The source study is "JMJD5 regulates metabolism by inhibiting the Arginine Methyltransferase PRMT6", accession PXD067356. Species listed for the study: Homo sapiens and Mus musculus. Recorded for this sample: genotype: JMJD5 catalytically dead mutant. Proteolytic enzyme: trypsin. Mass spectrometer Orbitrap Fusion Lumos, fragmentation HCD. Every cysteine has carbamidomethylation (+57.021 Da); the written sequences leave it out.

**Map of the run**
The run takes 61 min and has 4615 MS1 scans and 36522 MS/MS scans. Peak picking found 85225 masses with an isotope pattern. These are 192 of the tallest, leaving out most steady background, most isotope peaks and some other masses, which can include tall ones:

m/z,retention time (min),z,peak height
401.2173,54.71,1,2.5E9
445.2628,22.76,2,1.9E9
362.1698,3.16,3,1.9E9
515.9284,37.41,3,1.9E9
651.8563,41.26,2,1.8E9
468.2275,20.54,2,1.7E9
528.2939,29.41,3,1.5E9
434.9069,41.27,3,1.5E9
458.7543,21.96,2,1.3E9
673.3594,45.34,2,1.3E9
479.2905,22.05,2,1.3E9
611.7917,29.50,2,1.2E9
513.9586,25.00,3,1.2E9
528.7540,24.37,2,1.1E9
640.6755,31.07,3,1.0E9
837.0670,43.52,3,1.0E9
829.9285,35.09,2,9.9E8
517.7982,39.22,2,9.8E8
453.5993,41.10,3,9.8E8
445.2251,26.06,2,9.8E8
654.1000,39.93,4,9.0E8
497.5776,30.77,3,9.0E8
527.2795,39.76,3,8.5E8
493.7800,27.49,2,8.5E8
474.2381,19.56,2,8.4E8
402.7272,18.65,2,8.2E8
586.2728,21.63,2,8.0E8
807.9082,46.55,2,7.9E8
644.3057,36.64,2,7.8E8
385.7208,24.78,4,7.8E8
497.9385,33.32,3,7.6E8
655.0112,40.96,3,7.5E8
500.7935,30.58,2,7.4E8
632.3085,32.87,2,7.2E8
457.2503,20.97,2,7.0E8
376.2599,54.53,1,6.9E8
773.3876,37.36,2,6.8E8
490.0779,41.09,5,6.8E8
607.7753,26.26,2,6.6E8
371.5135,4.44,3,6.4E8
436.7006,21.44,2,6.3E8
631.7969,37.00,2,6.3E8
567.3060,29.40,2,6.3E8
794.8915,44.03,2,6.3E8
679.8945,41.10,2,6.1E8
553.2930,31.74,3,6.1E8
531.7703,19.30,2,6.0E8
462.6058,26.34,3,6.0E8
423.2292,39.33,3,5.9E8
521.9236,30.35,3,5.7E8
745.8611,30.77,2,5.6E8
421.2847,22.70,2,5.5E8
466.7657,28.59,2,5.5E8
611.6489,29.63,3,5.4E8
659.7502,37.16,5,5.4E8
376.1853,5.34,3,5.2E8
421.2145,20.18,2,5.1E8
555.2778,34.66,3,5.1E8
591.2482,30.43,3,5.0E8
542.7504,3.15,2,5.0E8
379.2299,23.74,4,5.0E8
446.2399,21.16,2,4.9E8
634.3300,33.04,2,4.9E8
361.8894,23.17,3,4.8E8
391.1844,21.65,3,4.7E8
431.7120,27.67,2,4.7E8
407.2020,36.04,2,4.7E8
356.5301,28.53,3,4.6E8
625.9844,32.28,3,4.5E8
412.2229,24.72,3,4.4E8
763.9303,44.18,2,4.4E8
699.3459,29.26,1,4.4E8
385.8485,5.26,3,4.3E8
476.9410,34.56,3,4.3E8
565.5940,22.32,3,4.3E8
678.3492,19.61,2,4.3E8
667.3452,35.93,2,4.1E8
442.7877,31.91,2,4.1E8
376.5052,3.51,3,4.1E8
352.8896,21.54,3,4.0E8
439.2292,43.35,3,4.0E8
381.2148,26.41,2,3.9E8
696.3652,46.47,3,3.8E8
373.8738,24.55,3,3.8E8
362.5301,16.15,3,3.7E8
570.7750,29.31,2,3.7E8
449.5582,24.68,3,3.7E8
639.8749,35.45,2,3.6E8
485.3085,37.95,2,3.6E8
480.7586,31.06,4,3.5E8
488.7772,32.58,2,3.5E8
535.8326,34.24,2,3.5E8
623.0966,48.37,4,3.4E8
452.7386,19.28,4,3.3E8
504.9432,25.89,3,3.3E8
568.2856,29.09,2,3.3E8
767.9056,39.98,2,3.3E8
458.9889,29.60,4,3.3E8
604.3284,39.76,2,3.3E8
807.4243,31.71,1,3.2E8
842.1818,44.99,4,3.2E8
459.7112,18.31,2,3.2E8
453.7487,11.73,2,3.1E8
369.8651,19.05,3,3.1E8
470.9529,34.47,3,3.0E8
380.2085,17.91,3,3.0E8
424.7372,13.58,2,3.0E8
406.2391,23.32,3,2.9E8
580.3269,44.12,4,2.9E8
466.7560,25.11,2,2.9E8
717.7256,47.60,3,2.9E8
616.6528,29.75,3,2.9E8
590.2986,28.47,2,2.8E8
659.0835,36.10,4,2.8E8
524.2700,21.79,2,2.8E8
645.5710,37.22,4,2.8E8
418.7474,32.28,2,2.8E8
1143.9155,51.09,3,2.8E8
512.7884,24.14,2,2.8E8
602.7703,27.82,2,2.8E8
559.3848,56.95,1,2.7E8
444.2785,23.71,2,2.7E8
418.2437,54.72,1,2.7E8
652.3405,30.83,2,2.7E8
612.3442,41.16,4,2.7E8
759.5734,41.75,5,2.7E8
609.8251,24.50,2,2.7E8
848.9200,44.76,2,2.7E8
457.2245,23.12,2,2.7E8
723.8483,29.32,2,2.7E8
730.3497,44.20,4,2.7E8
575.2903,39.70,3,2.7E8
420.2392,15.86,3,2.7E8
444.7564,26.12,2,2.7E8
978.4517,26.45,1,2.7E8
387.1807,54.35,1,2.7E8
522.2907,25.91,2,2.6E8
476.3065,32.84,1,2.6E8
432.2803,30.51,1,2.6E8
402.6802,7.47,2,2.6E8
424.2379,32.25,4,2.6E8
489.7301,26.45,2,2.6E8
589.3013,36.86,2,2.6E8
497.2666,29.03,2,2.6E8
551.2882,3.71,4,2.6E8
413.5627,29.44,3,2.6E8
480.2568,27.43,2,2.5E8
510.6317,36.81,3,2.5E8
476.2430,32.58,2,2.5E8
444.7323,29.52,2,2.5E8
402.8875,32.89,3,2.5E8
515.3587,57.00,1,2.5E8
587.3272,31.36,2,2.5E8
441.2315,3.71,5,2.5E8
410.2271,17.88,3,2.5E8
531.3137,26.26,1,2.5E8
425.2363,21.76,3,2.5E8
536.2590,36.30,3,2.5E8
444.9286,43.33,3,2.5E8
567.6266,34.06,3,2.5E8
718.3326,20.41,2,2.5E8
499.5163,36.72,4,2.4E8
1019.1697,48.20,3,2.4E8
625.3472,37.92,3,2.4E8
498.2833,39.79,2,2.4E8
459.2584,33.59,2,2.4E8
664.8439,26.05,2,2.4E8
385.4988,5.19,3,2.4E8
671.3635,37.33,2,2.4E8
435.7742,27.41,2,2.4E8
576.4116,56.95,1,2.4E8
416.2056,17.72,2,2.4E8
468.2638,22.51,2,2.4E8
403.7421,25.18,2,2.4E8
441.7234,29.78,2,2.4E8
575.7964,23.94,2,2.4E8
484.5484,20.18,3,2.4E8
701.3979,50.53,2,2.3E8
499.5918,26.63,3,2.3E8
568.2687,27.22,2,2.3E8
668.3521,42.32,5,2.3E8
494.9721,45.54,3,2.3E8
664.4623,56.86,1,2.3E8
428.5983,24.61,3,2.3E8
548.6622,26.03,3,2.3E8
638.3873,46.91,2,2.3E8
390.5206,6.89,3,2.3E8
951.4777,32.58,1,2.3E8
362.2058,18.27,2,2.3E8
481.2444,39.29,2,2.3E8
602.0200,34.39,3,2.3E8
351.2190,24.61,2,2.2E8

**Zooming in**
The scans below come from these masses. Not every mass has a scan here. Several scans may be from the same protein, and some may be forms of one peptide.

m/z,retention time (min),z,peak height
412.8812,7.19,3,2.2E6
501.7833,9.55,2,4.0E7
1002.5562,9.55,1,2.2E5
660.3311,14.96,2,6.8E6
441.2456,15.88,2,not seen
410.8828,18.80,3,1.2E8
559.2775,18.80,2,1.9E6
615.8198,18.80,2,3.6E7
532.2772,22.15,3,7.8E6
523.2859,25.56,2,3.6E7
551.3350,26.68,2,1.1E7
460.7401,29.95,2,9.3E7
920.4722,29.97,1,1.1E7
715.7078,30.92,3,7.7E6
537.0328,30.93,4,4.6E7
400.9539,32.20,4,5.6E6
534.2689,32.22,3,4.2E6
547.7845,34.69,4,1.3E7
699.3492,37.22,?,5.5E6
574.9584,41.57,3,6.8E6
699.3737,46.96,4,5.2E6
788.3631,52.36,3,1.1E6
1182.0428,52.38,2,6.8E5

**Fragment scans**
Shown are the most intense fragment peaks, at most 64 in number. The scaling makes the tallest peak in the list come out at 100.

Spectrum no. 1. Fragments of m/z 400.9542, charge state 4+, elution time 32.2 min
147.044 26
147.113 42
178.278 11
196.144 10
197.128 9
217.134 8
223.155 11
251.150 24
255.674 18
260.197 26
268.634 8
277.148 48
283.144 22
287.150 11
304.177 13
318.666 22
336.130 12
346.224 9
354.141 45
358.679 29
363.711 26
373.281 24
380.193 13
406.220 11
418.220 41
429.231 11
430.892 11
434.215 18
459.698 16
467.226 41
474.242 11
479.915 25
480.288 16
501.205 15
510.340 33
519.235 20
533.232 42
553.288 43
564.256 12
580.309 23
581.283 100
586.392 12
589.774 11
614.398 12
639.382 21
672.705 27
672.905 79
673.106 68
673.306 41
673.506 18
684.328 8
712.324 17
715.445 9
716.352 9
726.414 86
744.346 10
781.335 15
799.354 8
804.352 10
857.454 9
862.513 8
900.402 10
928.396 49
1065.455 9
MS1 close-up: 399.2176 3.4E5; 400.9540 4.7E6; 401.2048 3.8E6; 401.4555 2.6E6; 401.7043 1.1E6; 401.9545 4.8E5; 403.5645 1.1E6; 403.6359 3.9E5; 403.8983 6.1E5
Hits:
- YFRNYMSEHLLK (0.99)
From: Serine/threonine-protein kinase PLK1 (PLK1, P53350)
Peak labels: 147.113 y1, 260.197 y2, 373.281 y3, 510.340 y4, 255.674 y4++, 639.382 y5, 726.414 y6, 363.711 y6++, 857.454 y7, 429.231 y7++, 430.892 y10+++, 479.915 y11+++, 581.283 b4, 744.346 b5, 564.256 b4-NH3, 283.144 a2, 553.288 a4, 716.352 a5, 336.130 SEH-H2O internal, 354.141 SEH internal, 380.193 EHL internal, 418.220 FRN internal, 434.215 RNY internal, 467.226 SEHL internal

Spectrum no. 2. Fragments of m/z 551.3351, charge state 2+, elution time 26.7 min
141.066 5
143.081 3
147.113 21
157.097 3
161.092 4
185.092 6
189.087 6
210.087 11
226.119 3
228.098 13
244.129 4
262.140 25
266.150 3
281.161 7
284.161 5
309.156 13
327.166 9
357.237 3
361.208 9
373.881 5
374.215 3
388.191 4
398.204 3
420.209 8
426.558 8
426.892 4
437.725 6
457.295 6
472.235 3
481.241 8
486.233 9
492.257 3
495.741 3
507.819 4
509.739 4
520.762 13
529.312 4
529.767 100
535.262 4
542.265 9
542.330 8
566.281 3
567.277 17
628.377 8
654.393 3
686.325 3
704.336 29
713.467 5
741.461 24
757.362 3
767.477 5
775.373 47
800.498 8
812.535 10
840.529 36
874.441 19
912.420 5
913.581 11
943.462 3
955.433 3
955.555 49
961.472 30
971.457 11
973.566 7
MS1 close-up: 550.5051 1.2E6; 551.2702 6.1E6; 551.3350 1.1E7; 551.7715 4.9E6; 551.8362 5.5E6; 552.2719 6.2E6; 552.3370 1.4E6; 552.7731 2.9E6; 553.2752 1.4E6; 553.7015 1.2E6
Hits:
- STLARVIVDK (0.99)
From: 2',3'-cyclic-nucleotide 3'-phosphodiesterase (CNP, P09543)
Peak labels: 147.113 y1, 262.140 y2, 361.208 y3, 800.498 y7, 913.581 y8, 457.295 y8++, 507.819 y9++, 189.087 b2, 529.312 b5, 628.377 b6, 741.461 b7, 840.529 b8, 955.555 b9, 244.129 y2-H2O, 284.161 b3-H2O, 161.092 a2, 713.467 a7, 812.535 a8, 542.330 prec-H2O++

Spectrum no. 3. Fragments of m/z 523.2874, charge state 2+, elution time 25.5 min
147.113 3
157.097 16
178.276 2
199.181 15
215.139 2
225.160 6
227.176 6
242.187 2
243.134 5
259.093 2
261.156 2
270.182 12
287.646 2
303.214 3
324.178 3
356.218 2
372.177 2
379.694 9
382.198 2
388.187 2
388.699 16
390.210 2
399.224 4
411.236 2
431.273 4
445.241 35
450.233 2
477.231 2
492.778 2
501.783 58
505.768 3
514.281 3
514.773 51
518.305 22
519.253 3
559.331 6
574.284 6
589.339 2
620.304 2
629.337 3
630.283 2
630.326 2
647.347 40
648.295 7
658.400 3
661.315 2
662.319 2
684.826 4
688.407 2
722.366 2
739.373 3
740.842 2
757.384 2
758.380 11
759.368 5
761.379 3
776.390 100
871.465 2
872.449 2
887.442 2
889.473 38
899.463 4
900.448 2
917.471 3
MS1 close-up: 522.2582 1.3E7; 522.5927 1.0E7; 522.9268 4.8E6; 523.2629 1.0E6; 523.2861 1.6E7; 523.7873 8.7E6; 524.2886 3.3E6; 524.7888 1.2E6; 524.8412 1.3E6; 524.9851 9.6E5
Hits:
- (carb)-LIEESQRK (0.80)
From: Pinin (PNN, Q9H307), if the peptide is right
Peak labels: 147.113 y1, 303.214 y2, 431.273 y3, 518.305 y4, 647.347 y5, 324.178 y5++, 776.390 y6, 388.699 y6++, 889.473 y7, 445.241 y7++, 157.097 b1, 270.182 b2, 399.224 b3, 899.463 b7, 450.233 b7++, 629.337 y5-H2O, 630.326 y5-NH3, 758.380 y6-H2O, 759.368 y6-NH3, 379.694 y6-H2O++, 871.465 y7-H2O, 872.449 y7-NH3, 242.187 a2, 514.281 prec-H2O++, 514.773 prec-NH3++, 215.139 IE-CO internal, 243.134 IE internal, 259.093 EE internal, 372.177 IEE internal

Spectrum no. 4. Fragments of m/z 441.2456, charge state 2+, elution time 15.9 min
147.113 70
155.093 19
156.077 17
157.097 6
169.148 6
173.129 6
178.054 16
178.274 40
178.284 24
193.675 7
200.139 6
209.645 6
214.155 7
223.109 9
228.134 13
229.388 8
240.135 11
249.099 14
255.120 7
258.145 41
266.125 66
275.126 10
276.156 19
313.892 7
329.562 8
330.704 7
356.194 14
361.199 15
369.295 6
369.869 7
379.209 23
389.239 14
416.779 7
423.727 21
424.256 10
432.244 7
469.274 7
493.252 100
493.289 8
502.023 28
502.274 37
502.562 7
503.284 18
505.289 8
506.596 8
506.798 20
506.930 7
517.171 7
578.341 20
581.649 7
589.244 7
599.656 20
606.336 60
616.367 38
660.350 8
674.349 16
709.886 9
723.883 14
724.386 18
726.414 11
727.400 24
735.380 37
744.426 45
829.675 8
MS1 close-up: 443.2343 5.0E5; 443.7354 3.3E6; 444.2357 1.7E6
Hits:
- HQINIEK (0.99)
From: Syntaxin-17 (STX17, P56962)
Peak labels: 147.113 y1, 276.156 y2, 389.239 y3, 503.284 y4, 616.367 y5, 744.426 y6, 266.125 b2, 379.209 b3, 493.252 b4, 606.336 b5, 735.380 b6, 258.145 y2-H2O, 726.414 y6-H2O, 727.400 y6-NH3, 249.099 b2-NH3, 361.199 b3-H2O, 578.341 a5, 432.244 prec-H2O++, 200.139 IN-CO internal, 228.134 IN internal, 356.194 QIN internal, 469.274 QINI internal

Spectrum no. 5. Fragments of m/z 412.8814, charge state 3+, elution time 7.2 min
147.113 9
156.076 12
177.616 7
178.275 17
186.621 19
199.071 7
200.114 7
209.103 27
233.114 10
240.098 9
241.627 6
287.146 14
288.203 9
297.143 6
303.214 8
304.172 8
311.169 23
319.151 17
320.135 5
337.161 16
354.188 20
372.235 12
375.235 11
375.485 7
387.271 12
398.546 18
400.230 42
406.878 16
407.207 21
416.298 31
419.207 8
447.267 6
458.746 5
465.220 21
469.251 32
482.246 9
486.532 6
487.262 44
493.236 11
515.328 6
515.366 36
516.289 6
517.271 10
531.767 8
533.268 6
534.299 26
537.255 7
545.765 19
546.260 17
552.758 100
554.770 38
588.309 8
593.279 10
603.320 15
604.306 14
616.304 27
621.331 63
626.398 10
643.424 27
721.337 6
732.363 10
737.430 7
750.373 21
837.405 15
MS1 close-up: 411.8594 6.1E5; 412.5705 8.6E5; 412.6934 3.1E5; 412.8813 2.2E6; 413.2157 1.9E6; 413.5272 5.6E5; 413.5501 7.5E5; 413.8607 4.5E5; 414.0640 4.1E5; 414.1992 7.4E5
Hits:
- (carb)-RSISESSRSGK (0.85)
From: Pinin (PNN, Q9H307)
Peak labels: 147.113 y1, 447.267 y4, 534.299 y5, 621.331 y6, 311.169 y6++, 750.373 y7, 837.405 y8, 419.207 y8++, 200.114 b1, 287.146 b2, 400.230 b3, 487.262 b4, 616.304 b5, 545.765 b10++, 516.289 y5-H2O, 517.271 y5-NH3, 603.320 y6-H2O, 604.306 y6-NH3, 732.363 y7-H2O, 469.251 b4-H2O, 465.220 b8-NH3++, 537.255 b10-NH3++, 372.235 a3, 588.309 a5, 406.878 prec-H2O+++, 407.207 prec-NH3+++

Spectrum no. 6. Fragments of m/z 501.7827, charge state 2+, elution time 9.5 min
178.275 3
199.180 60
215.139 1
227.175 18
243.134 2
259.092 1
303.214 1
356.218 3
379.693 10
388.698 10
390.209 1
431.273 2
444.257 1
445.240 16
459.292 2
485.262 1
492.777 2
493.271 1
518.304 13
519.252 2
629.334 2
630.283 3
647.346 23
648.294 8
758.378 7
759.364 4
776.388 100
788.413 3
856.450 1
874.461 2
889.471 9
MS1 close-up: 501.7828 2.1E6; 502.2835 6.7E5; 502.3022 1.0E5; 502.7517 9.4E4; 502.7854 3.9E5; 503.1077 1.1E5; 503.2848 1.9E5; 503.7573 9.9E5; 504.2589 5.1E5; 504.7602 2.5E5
Hits:
- LIEESQRK (0.99)
From: Pinin (PNN, Q9H307)
Peak labels: 303.214 y2, 431.273 y3, 518.304 y4, 647.346 y5, 776.388 y6, 388.698 y6++, 889.471 y7, 445.240 y7++, 227.175 b2, 356.218 b3, 485.262 b4, 856.450 b7, 629.334 y5-H2O, 758.378 y6-H2O, 759.364 y6-NH3, 379.693 y6-H2O++, 199.180 a2, 492.777 prec-H2O++, 493.271 prec-NH3++, 215.139 IE-CO internal, 243.134 IE internal, 259.092 EE internal

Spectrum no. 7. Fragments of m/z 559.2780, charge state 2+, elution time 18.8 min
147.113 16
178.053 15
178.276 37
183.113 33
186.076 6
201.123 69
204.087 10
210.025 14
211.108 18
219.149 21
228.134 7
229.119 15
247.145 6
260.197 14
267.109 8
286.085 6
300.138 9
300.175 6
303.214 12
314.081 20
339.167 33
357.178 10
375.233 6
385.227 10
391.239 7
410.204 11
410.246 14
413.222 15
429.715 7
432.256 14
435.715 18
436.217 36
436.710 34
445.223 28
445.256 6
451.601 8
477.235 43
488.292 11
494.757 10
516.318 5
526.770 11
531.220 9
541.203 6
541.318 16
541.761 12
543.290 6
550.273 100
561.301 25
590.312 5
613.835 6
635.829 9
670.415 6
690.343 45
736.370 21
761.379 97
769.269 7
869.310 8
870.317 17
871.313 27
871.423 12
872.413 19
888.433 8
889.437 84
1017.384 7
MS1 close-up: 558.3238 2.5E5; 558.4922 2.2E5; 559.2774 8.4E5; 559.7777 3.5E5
Hits:
- EVQAEEERK (0.99)
From: Pinin (PNN, Q9H307)
Peak labels: 147.113 y1, 303.214 y2, 432.256 y3, 561.301 y4, 690.343 y5, 761.379 y6, 889.437 y7, 445.223 y7++, 494.757 y8++, 229.119 b2, 357.178 b3, 543.290 y4-H2O, 871.423 y7-H2O, 872.413 y7-NH3, 436.217 y7-H2O++, 436.710 y7-NH3++, 211.108 b2-H2O, 339.167 b3-H2O, 410.204 b4-H2O, 201.123 a2, 550.273 prec-H2O++, 228.134 VQ internal

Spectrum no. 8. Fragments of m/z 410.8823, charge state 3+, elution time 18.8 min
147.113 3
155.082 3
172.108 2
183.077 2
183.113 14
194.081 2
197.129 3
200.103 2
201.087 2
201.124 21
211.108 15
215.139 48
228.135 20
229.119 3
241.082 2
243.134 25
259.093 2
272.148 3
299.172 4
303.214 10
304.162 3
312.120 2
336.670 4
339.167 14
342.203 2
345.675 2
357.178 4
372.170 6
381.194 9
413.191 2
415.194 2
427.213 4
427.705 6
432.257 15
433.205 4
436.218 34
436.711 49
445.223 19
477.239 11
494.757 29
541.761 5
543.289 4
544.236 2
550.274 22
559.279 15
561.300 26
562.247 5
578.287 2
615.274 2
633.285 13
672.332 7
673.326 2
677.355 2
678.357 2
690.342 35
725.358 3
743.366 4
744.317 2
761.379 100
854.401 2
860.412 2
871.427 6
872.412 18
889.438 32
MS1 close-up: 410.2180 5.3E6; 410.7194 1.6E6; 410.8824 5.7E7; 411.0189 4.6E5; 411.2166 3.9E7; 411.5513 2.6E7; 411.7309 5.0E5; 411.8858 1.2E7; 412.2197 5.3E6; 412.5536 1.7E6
Relative to scan 7, this peptide measures about 113.08 Da heavier. The two peak together, so the shorter may have broken off the longer in the ion source. Recurring here: that scan's y2, y3, y4, y5, y6, y7, y7++ and y8++. Moved by the same mass: that scan's b2 to 342.203 (b3 here).
Hits:
- LEVQAEEERK (0.99)
From: Pinin (PNN, Q9H307)
Peak labels: 147.113 y1, 303.214 y2, 432.257 y3, 561.300 y4, 690.342 y5, 345.675 y5++, 761.379 y6, 381.194 y6++, 889.438 y7, 445.223 y7++, 494.757 y8++, 559.279 y9++, 243.134 b2, 342.203 b3, 543.289 y4-H2O, 272.148 y4-H2O++, 672.332 y5-H2O, 336.670 y5-H2O++, 743.366 y6-H2O, 871.427 y7-H2O, 872.412 y7-NH3, 436.218 y7-H2O++, 436.711 y7-NH3++, 550.274 y9-H2O++, 215.139 a2, 172.108 QA-CO internal, 183.077 AE-H2O internal, 200.103 QA internal, 201.087 AE internal, 201.124 EV-CO internal, 211.108 EV-H2O internal, 228.135 VQ internal, 229.119 EV internal, 241.082 EE-H2O internal, 259.093 EE internal, 299.172 VQA internal, 339.167 EVQ-H2O internal, 357.178 EVQ internal, 415.194 EER internal, 544.236 EEER internal

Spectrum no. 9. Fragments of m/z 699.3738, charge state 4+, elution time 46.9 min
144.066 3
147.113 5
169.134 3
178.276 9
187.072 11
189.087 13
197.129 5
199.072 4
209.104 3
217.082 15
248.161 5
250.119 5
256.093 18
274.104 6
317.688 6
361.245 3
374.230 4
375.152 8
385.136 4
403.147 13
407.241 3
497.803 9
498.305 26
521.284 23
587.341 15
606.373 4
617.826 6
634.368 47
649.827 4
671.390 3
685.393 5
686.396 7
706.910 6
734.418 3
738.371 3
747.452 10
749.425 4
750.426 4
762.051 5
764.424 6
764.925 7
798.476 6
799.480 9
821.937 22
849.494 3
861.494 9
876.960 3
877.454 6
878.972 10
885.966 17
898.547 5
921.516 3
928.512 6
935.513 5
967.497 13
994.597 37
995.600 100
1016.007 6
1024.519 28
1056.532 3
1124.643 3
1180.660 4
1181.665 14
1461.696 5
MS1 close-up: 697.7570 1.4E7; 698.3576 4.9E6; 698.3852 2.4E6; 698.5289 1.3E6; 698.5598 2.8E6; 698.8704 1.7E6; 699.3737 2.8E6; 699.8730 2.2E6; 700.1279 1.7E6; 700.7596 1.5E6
Hits:
- HAVVNLINYQDDAELATRAIPELTK (0.99)
From: Catenin beta-1 (CTNNB1, P35222)
Peak labels: 147.113 y1, 248.161 y2, 361.245 y3, 587.341 y5, 671.390 y12++, 706.910 y13++, 764.424 y14++, 821.937 y15++, 885.966 y16++, 967.497 y17++, 1024.519 y18++, 209.104 b2, 407.241 b4, 521.284 b5, 634.368 b6, 317.688 b6++, 747.452 b7, 374.230 b7++, 861.494 b8, 876.960 y16-H2O++, 877.454 y16-NH3++, 1016.007 y18-NH3++, 606.373 a6, 764.925 y14++ 13C
Looks chimeric with: DTGEPVIYYLVK [z=2] - 217.082 b2, 274.104 b3, 403.147 b4, 685.393 y5, 798.476 y6, 994.597 y8, 1180.660 y10

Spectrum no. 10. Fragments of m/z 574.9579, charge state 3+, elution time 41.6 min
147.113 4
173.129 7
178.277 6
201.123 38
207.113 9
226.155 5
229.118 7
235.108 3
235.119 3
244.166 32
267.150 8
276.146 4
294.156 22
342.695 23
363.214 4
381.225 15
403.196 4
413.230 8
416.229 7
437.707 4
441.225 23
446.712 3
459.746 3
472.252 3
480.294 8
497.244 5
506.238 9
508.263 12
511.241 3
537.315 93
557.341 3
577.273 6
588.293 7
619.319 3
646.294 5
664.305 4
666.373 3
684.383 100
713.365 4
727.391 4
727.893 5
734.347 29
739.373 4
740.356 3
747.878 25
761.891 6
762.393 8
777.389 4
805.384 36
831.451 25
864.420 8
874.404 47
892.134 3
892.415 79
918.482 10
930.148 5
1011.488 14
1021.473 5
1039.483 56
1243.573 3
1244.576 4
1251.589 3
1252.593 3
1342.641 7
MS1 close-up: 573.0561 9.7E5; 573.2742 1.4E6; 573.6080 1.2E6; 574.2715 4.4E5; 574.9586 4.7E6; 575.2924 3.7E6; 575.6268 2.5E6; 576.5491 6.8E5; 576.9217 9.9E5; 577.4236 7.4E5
Hits:
- DLSRFDASFFGVHPK (0.99)
From: Fatty acid synthase (FASN, P49327)
Peak labels: 147.113 y1, 244.166 y2, 381.225 y3, 480.294 y4, 537.315 y5, 684.383 y6, 342.695 y6++, 831.451 y7, 416.229 y7++, 918.482 y8, 459.746 y8++, 747.878 y13++, 229.118 b2, 472.252 b4, 619.319 b5, 734.347 b6, 805.384 b7, 403.196 b7++, 892.415 b8, 446.712 b8++, 1039.483 b9, 1243.573 b11, 1342.641 b12, 740.356 b13++, 226.155 y2-H2O, 363.214 y3-H2O, 874.404 b8-H2O, 437.707 b8-H2O++, 1021.473 b9-H2O, 511.241 b9-H2O++, 201.123 a2, 777.389 a7, 864.420 a8, 1011.488 a9, 207.113 SF-CO internal, 235.108 SF internal, 235.119 HP internal, 294.156 GVH internal, 441.225 FGVH internal, 506.238 SRFD internal, 1244.576 b11 13C

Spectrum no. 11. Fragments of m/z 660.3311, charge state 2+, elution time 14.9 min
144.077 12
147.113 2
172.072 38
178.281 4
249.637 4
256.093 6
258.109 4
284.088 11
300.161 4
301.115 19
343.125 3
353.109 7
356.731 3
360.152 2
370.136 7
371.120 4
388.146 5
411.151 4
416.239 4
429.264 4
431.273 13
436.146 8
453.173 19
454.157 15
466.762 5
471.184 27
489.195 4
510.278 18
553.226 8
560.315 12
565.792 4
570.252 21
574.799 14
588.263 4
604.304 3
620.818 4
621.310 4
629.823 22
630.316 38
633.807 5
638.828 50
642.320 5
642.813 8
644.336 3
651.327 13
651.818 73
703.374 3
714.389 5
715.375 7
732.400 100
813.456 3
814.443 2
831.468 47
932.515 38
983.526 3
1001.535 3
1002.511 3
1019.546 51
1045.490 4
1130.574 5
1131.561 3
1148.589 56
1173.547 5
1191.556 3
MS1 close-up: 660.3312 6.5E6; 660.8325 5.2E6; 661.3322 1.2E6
Hits:
- (carb)-QESTVATERQK (0.90)
From: Pinin (PNN, Q9H307)
Peak labels: 147.113 y1, 431.273 y3, 560.315 y4, 732.400 y6, 831.468 y7, 416.239 y7++, 932.515 y8, 466.762 y8++, 1019.546 y9, 510.278 y9++, 1148.589 y10, 574.799 y10++, 172.072 b1, 301.115 b2, 388.146 b3, 489.195 b4, 588.263 b5, 1045.490 b9, 1173.547 b10, 644.336 y5-NH3, 714.389 y6-H2O, 715.375 y6-NH3, 813.456 y7-H2O, 814.443 y7-NH3, 1001.535 y9-H2O, 1130.574 y10-H2O, 1131.561 y10-NH3, 565.792 y10-H2O++, 284.088 b2-NH3, 370.136 b3-H2O, 371.120 b3-NH3, 471.184 b4-H2O, 570.252 b5-H2O, 144.077 a1, 360.152 a3, 651.327 prec-H2O++, 651.818 prec-NH3++

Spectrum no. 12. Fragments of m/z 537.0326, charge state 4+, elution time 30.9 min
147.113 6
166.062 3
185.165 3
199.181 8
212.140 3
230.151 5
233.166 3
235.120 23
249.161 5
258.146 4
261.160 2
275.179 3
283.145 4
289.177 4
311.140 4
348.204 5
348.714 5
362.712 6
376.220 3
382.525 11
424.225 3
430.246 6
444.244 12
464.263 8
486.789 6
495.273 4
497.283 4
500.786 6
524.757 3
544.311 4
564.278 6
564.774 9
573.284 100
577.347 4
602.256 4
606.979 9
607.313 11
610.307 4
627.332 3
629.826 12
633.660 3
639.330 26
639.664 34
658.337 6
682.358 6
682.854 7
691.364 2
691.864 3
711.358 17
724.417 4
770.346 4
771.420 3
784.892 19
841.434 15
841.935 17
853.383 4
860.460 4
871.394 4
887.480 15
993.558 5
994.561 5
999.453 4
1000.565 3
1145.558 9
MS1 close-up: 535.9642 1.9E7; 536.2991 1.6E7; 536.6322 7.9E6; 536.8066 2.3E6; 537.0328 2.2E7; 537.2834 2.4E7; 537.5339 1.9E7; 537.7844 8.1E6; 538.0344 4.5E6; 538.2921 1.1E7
Hits:
- TKPHLFYIPGRMCPATQK (0.99)
From: Pinin (PNN, Q9H307)
Peak labels: 147.113 y1, 376.220 y3, 544.311 y5, 524.757 y9++, 1145.558 y10, 573.284 y10++, 382.525 y10+++, 629.826 y11++, 711.358 y12++, 784.892 y13++, 841.434 y14++, 606.979 y15+++, 639.330 y16+++, 230.151 b2, 464.263 b4, 577.347 b5, 289.177 b5++, 724.417 b6, 362.712 b6++, 887.480 b7, 444.244 b7++, 1000.565 b8, 500.786 b8++, 258.146 y2-NH3, 564.278 y10-H2O++, 564.774 y10-NH3++, 212.140 b2-H2O, 233.166 LF-CO internal, 235.120 PH internal, 261.160 LF internal, 283.145 FY-CO internal, 311.140 FY internal, 348.204 PHL internal, 424.225 LFY internal, 495.273 PHLF internal, 602.256 PGRMC internal, 658.337 PHLFY internal, 771.420 PHLFYI internal, 607.313 y15+++ 13C, 639.664 y16+++ 13C, 841.935 y14++ 13C

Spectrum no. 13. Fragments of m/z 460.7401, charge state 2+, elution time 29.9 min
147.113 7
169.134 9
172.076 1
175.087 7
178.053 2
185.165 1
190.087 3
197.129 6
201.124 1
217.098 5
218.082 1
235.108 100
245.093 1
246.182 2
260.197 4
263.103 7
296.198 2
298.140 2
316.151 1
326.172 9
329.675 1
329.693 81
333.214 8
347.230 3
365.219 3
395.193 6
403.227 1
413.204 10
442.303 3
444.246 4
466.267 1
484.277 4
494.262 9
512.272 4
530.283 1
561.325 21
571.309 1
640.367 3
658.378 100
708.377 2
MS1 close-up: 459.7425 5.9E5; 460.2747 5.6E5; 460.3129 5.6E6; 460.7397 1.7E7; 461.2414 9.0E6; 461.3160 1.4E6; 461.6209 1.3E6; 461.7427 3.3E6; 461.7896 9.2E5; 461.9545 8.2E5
Hits:
- DFPVESVK (0.99)
From: Pinin (PNN, Q9H307)
Peak labels: 147.113 y1, 246.182 y2, 333.214 y3, 561.325 y5, 658.378 y6, 329.693 y6++, 403.227 y7++, 263.103 b2, 444.246 y4-H2O, 640.367 y6-H2O, 245.093 b2-H2O, 235.108 a2, 169.134 PV-CO internal, 197.129 PV internal, 298.140 VES-H2O internal, 316.151 VES internal, 326.172 PVE internal, 413.204 PVES internal, 512.272 PVESV internal

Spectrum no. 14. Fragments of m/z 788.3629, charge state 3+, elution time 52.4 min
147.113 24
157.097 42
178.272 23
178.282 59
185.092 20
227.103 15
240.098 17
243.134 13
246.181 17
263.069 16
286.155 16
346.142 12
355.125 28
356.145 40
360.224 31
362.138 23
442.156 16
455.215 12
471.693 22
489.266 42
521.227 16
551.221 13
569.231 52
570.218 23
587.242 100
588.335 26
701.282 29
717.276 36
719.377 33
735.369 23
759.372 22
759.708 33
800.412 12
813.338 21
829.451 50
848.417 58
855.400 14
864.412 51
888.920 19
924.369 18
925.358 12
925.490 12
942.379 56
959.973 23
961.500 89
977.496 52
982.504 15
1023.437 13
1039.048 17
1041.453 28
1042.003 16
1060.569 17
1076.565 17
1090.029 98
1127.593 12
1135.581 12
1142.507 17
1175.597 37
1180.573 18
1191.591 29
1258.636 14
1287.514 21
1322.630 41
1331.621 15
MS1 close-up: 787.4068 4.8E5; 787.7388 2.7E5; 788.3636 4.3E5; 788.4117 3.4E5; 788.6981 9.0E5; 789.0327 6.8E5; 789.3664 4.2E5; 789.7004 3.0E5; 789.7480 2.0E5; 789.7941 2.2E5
Hits:
- QQDSQPEEVMDVLEM(ox)VENVK (0.95)
From: Pinin (PNN, Q9H307)
Peak labels: 147.113 y1, 246.181 y2, 360.224 y3, 489.266 y4, 588.335 y5, 735.369 y6, 864.412 y7, 977.496 y8, 1076.565 y9, 1191.591 y10, 1322.630 y11, 888.920 y15++, 587.242 b5, 813.338 b7, 942.379 b8, 1041.453 b9, 1287.514 b11, 286.155 y5-NH3++, 800.412 y7-CH4SO, 1127.593 y10-CH4SO, 1258.636 y11-CH4SO, 240.098 b2-NH3, 355.125 b3-NH3, 442.156 b4-NH3, 569.231 b5-H2O, 570.218 b5-NH3, 924.369 b8-H2O, 925.358 b8-NH3, 1023.437 b9-H2O, 227.103 PE internal, 243.134 LE internal, 346.142 VMD internal, 356.145 PEE internal, 455.215 PEEV internal, 701.282 PEEVMD internal

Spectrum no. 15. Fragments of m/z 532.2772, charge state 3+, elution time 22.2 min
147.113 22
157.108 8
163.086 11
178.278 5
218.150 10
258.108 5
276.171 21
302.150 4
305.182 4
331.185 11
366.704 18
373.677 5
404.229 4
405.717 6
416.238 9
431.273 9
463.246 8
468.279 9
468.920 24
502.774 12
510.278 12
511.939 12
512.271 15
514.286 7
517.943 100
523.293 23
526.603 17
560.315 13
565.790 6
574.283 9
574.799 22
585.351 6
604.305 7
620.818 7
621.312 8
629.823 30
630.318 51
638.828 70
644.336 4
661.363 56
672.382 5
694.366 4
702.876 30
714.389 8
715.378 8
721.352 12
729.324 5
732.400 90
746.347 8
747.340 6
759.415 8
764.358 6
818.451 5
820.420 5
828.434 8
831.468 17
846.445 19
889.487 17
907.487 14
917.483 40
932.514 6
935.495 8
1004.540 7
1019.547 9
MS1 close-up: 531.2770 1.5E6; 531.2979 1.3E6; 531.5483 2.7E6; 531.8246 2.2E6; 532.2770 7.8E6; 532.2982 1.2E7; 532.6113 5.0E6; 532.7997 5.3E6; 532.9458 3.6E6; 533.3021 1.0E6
Relative to scan 11, this peptide measures about 275.16 Da heavier. The peaks in common include scan 11's y4, y6, y7, y7++, y8, y9, y9++ and y10++. Shifted by that mass: scan 11's b4 to 764.358 (b6 here).
Hits:
- (carb)-FKQESTVATERQK (0.85)
From: Pinin (PNN, Q9H307)
Peak labels: 147.113 y1, 431.273 y3, 560.315 y4, 661.363 y5, 331.185 y5++, 732.400 y6, 366.704 y6++, 831.468 y7, 416.238 y7++, 932.514 y8, 1019.547 y9, 510.278 y9++, 574.799 y10++, 638.828 y11++, 702.876 y12++, 468.920 y12+++, 764.358 b6, 644.336 y5-NH3, 714.389 y6-H2O, 715.378 y6-NH3, 565.790 y10-H2O++, 629.823 y11-H2O++, 630.318 y11-NH3++, 694.366 y12-NH3++, 302.150 b2-NH3, 746.347 b6-H2O, 373.677 b6-H2O++, 163.086 a1, 526.603 prec-NH3+++, 258.108 QE internal

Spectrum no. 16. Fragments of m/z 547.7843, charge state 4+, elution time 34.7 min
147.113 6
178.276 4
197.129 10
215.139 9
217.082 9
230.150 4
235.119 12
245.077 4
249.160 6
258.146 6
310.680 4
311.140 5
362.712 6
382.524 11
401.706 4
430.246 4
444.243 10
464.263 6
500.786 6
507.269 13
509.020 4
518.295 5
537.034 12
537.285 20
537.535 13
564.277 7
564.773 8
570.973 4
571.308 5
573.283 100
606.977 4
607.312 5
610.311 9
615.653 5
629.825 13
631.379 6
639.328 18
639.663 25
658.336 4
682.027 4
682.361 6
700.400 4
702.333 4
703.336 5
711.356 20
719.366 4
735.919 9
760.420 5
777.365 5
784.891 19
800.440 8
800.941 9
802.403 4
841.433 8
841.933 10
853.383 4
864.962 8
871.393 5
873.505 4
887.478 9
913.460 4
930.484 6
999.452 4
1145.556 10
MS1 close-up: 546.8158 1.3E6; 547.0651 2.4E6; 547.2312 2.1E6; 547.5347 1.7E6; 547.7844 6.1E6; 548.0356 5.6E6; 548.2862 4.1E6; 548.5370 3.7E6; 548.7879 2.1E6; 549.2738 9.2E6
Against scan 12, the neutral mass is about 43.01 Da heavier. Recurring here: that scan's y10++, y10+++, y11++, y12++, y13++, y14++, y15+++ and y16+++. Shifted by that mass, divided by the ion's charge: scan 12's b4 to 507.269, b5++ to 310.680, b7 to 930.484.
Hits:
- (carb)-TKPHLFYIPGRMCPATQK (0.70)
From: Pinin (PNN, Q9H307), if the peptide is right
Peak labels: 147.113 y1, 1145.556 y10, 573.283 y10++, 382.524 y10+++, 629.825 y11++, 711.356 y12++, 784.891 y13++, 841.433 y14++, 606.977 y15+++, 639.328 y16+++, 682.027 y17+++, 507.269 b4, 310.680 b5++, 930.484 b7, 258.146 y2-NH3, 564.277 y10-H2O++, 564.773 y10-NH3++, 913.460 b7-NH3, 235.119 PH internal, 311.140 FY internal, 658.336 PHLFY internal, 607.312 y15+++ 13C, 639.663 y16+++ 13C, 682.361 y17+++ 13C, 841.933 y14++ 13C

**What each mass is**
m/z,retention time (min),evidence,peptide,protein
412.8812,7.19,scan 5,(carb)-RSISESSRSGK,PNN
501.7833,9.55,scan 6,LIEESQRK,PNN
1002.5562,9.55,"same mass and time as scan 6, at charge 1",LIEESQRK,PNN
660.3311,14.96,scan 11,(carb)-QESTVATERQK,PNN
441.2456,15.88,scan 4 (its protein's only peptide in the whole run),HQINIEK,STX17 (rests on one peptide)
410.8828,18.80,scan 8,LEVQAEEERK,PNN
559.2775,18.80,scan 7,EVQAEEERK,PNN
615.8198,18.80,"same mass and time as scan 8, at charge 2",LEVQAEEERK,PNN
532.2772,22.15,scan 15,(carb)-FKQESTVATERQK,PNN
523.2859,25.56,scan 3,(carb)-LIEESQRK (uncertain),"PNN, if the peptide is right"
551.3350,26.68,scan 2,STLARVIVDK,CNP
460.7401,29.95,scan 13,DFPVESVK,PNN
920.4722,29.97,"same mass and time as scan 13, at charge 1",DFPVESVK,PNN
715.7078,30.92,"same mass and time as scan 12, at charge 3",TKPHLFYIPGRMCPATQK,PNN
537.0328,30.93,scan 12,TKPHLFYIPGRMCPATQK,PNN
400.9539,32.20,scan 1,YFRNYMSEHLLK,PLK1
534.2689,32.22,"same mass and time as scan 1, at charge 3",YFRNYMSEHLLK,PLK1
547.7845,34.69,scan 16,(carb)-TKPHLFYIPGRMCPATQK (uncertain),"PNN, if the peptide is right"
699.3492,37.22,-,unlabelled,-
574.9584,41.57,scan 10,DLSRFDASFFGVHPK,FASN
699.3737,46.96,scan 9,HAVVNLINYQDDAELATRAIPELTK,CTNNB1
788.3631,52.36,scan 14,QQDSQPEEVMDVLEM(ox)VENVK,PNN
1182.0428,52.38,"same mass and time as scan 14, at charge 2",QQDSQPEEVMDVLEM(ox)VENVK,PNN

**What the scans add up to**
- Scans 5, 6, 7, 8, 11, 12, 13, 14 and 15: 9 peptides of Pinin (PNN, Q9H307). These scans cover residues 156-168, 177-186, 237-262, 378-397, 529-536 and 689-699 of its 717 residues. Scans 3 and 16 may belong here too.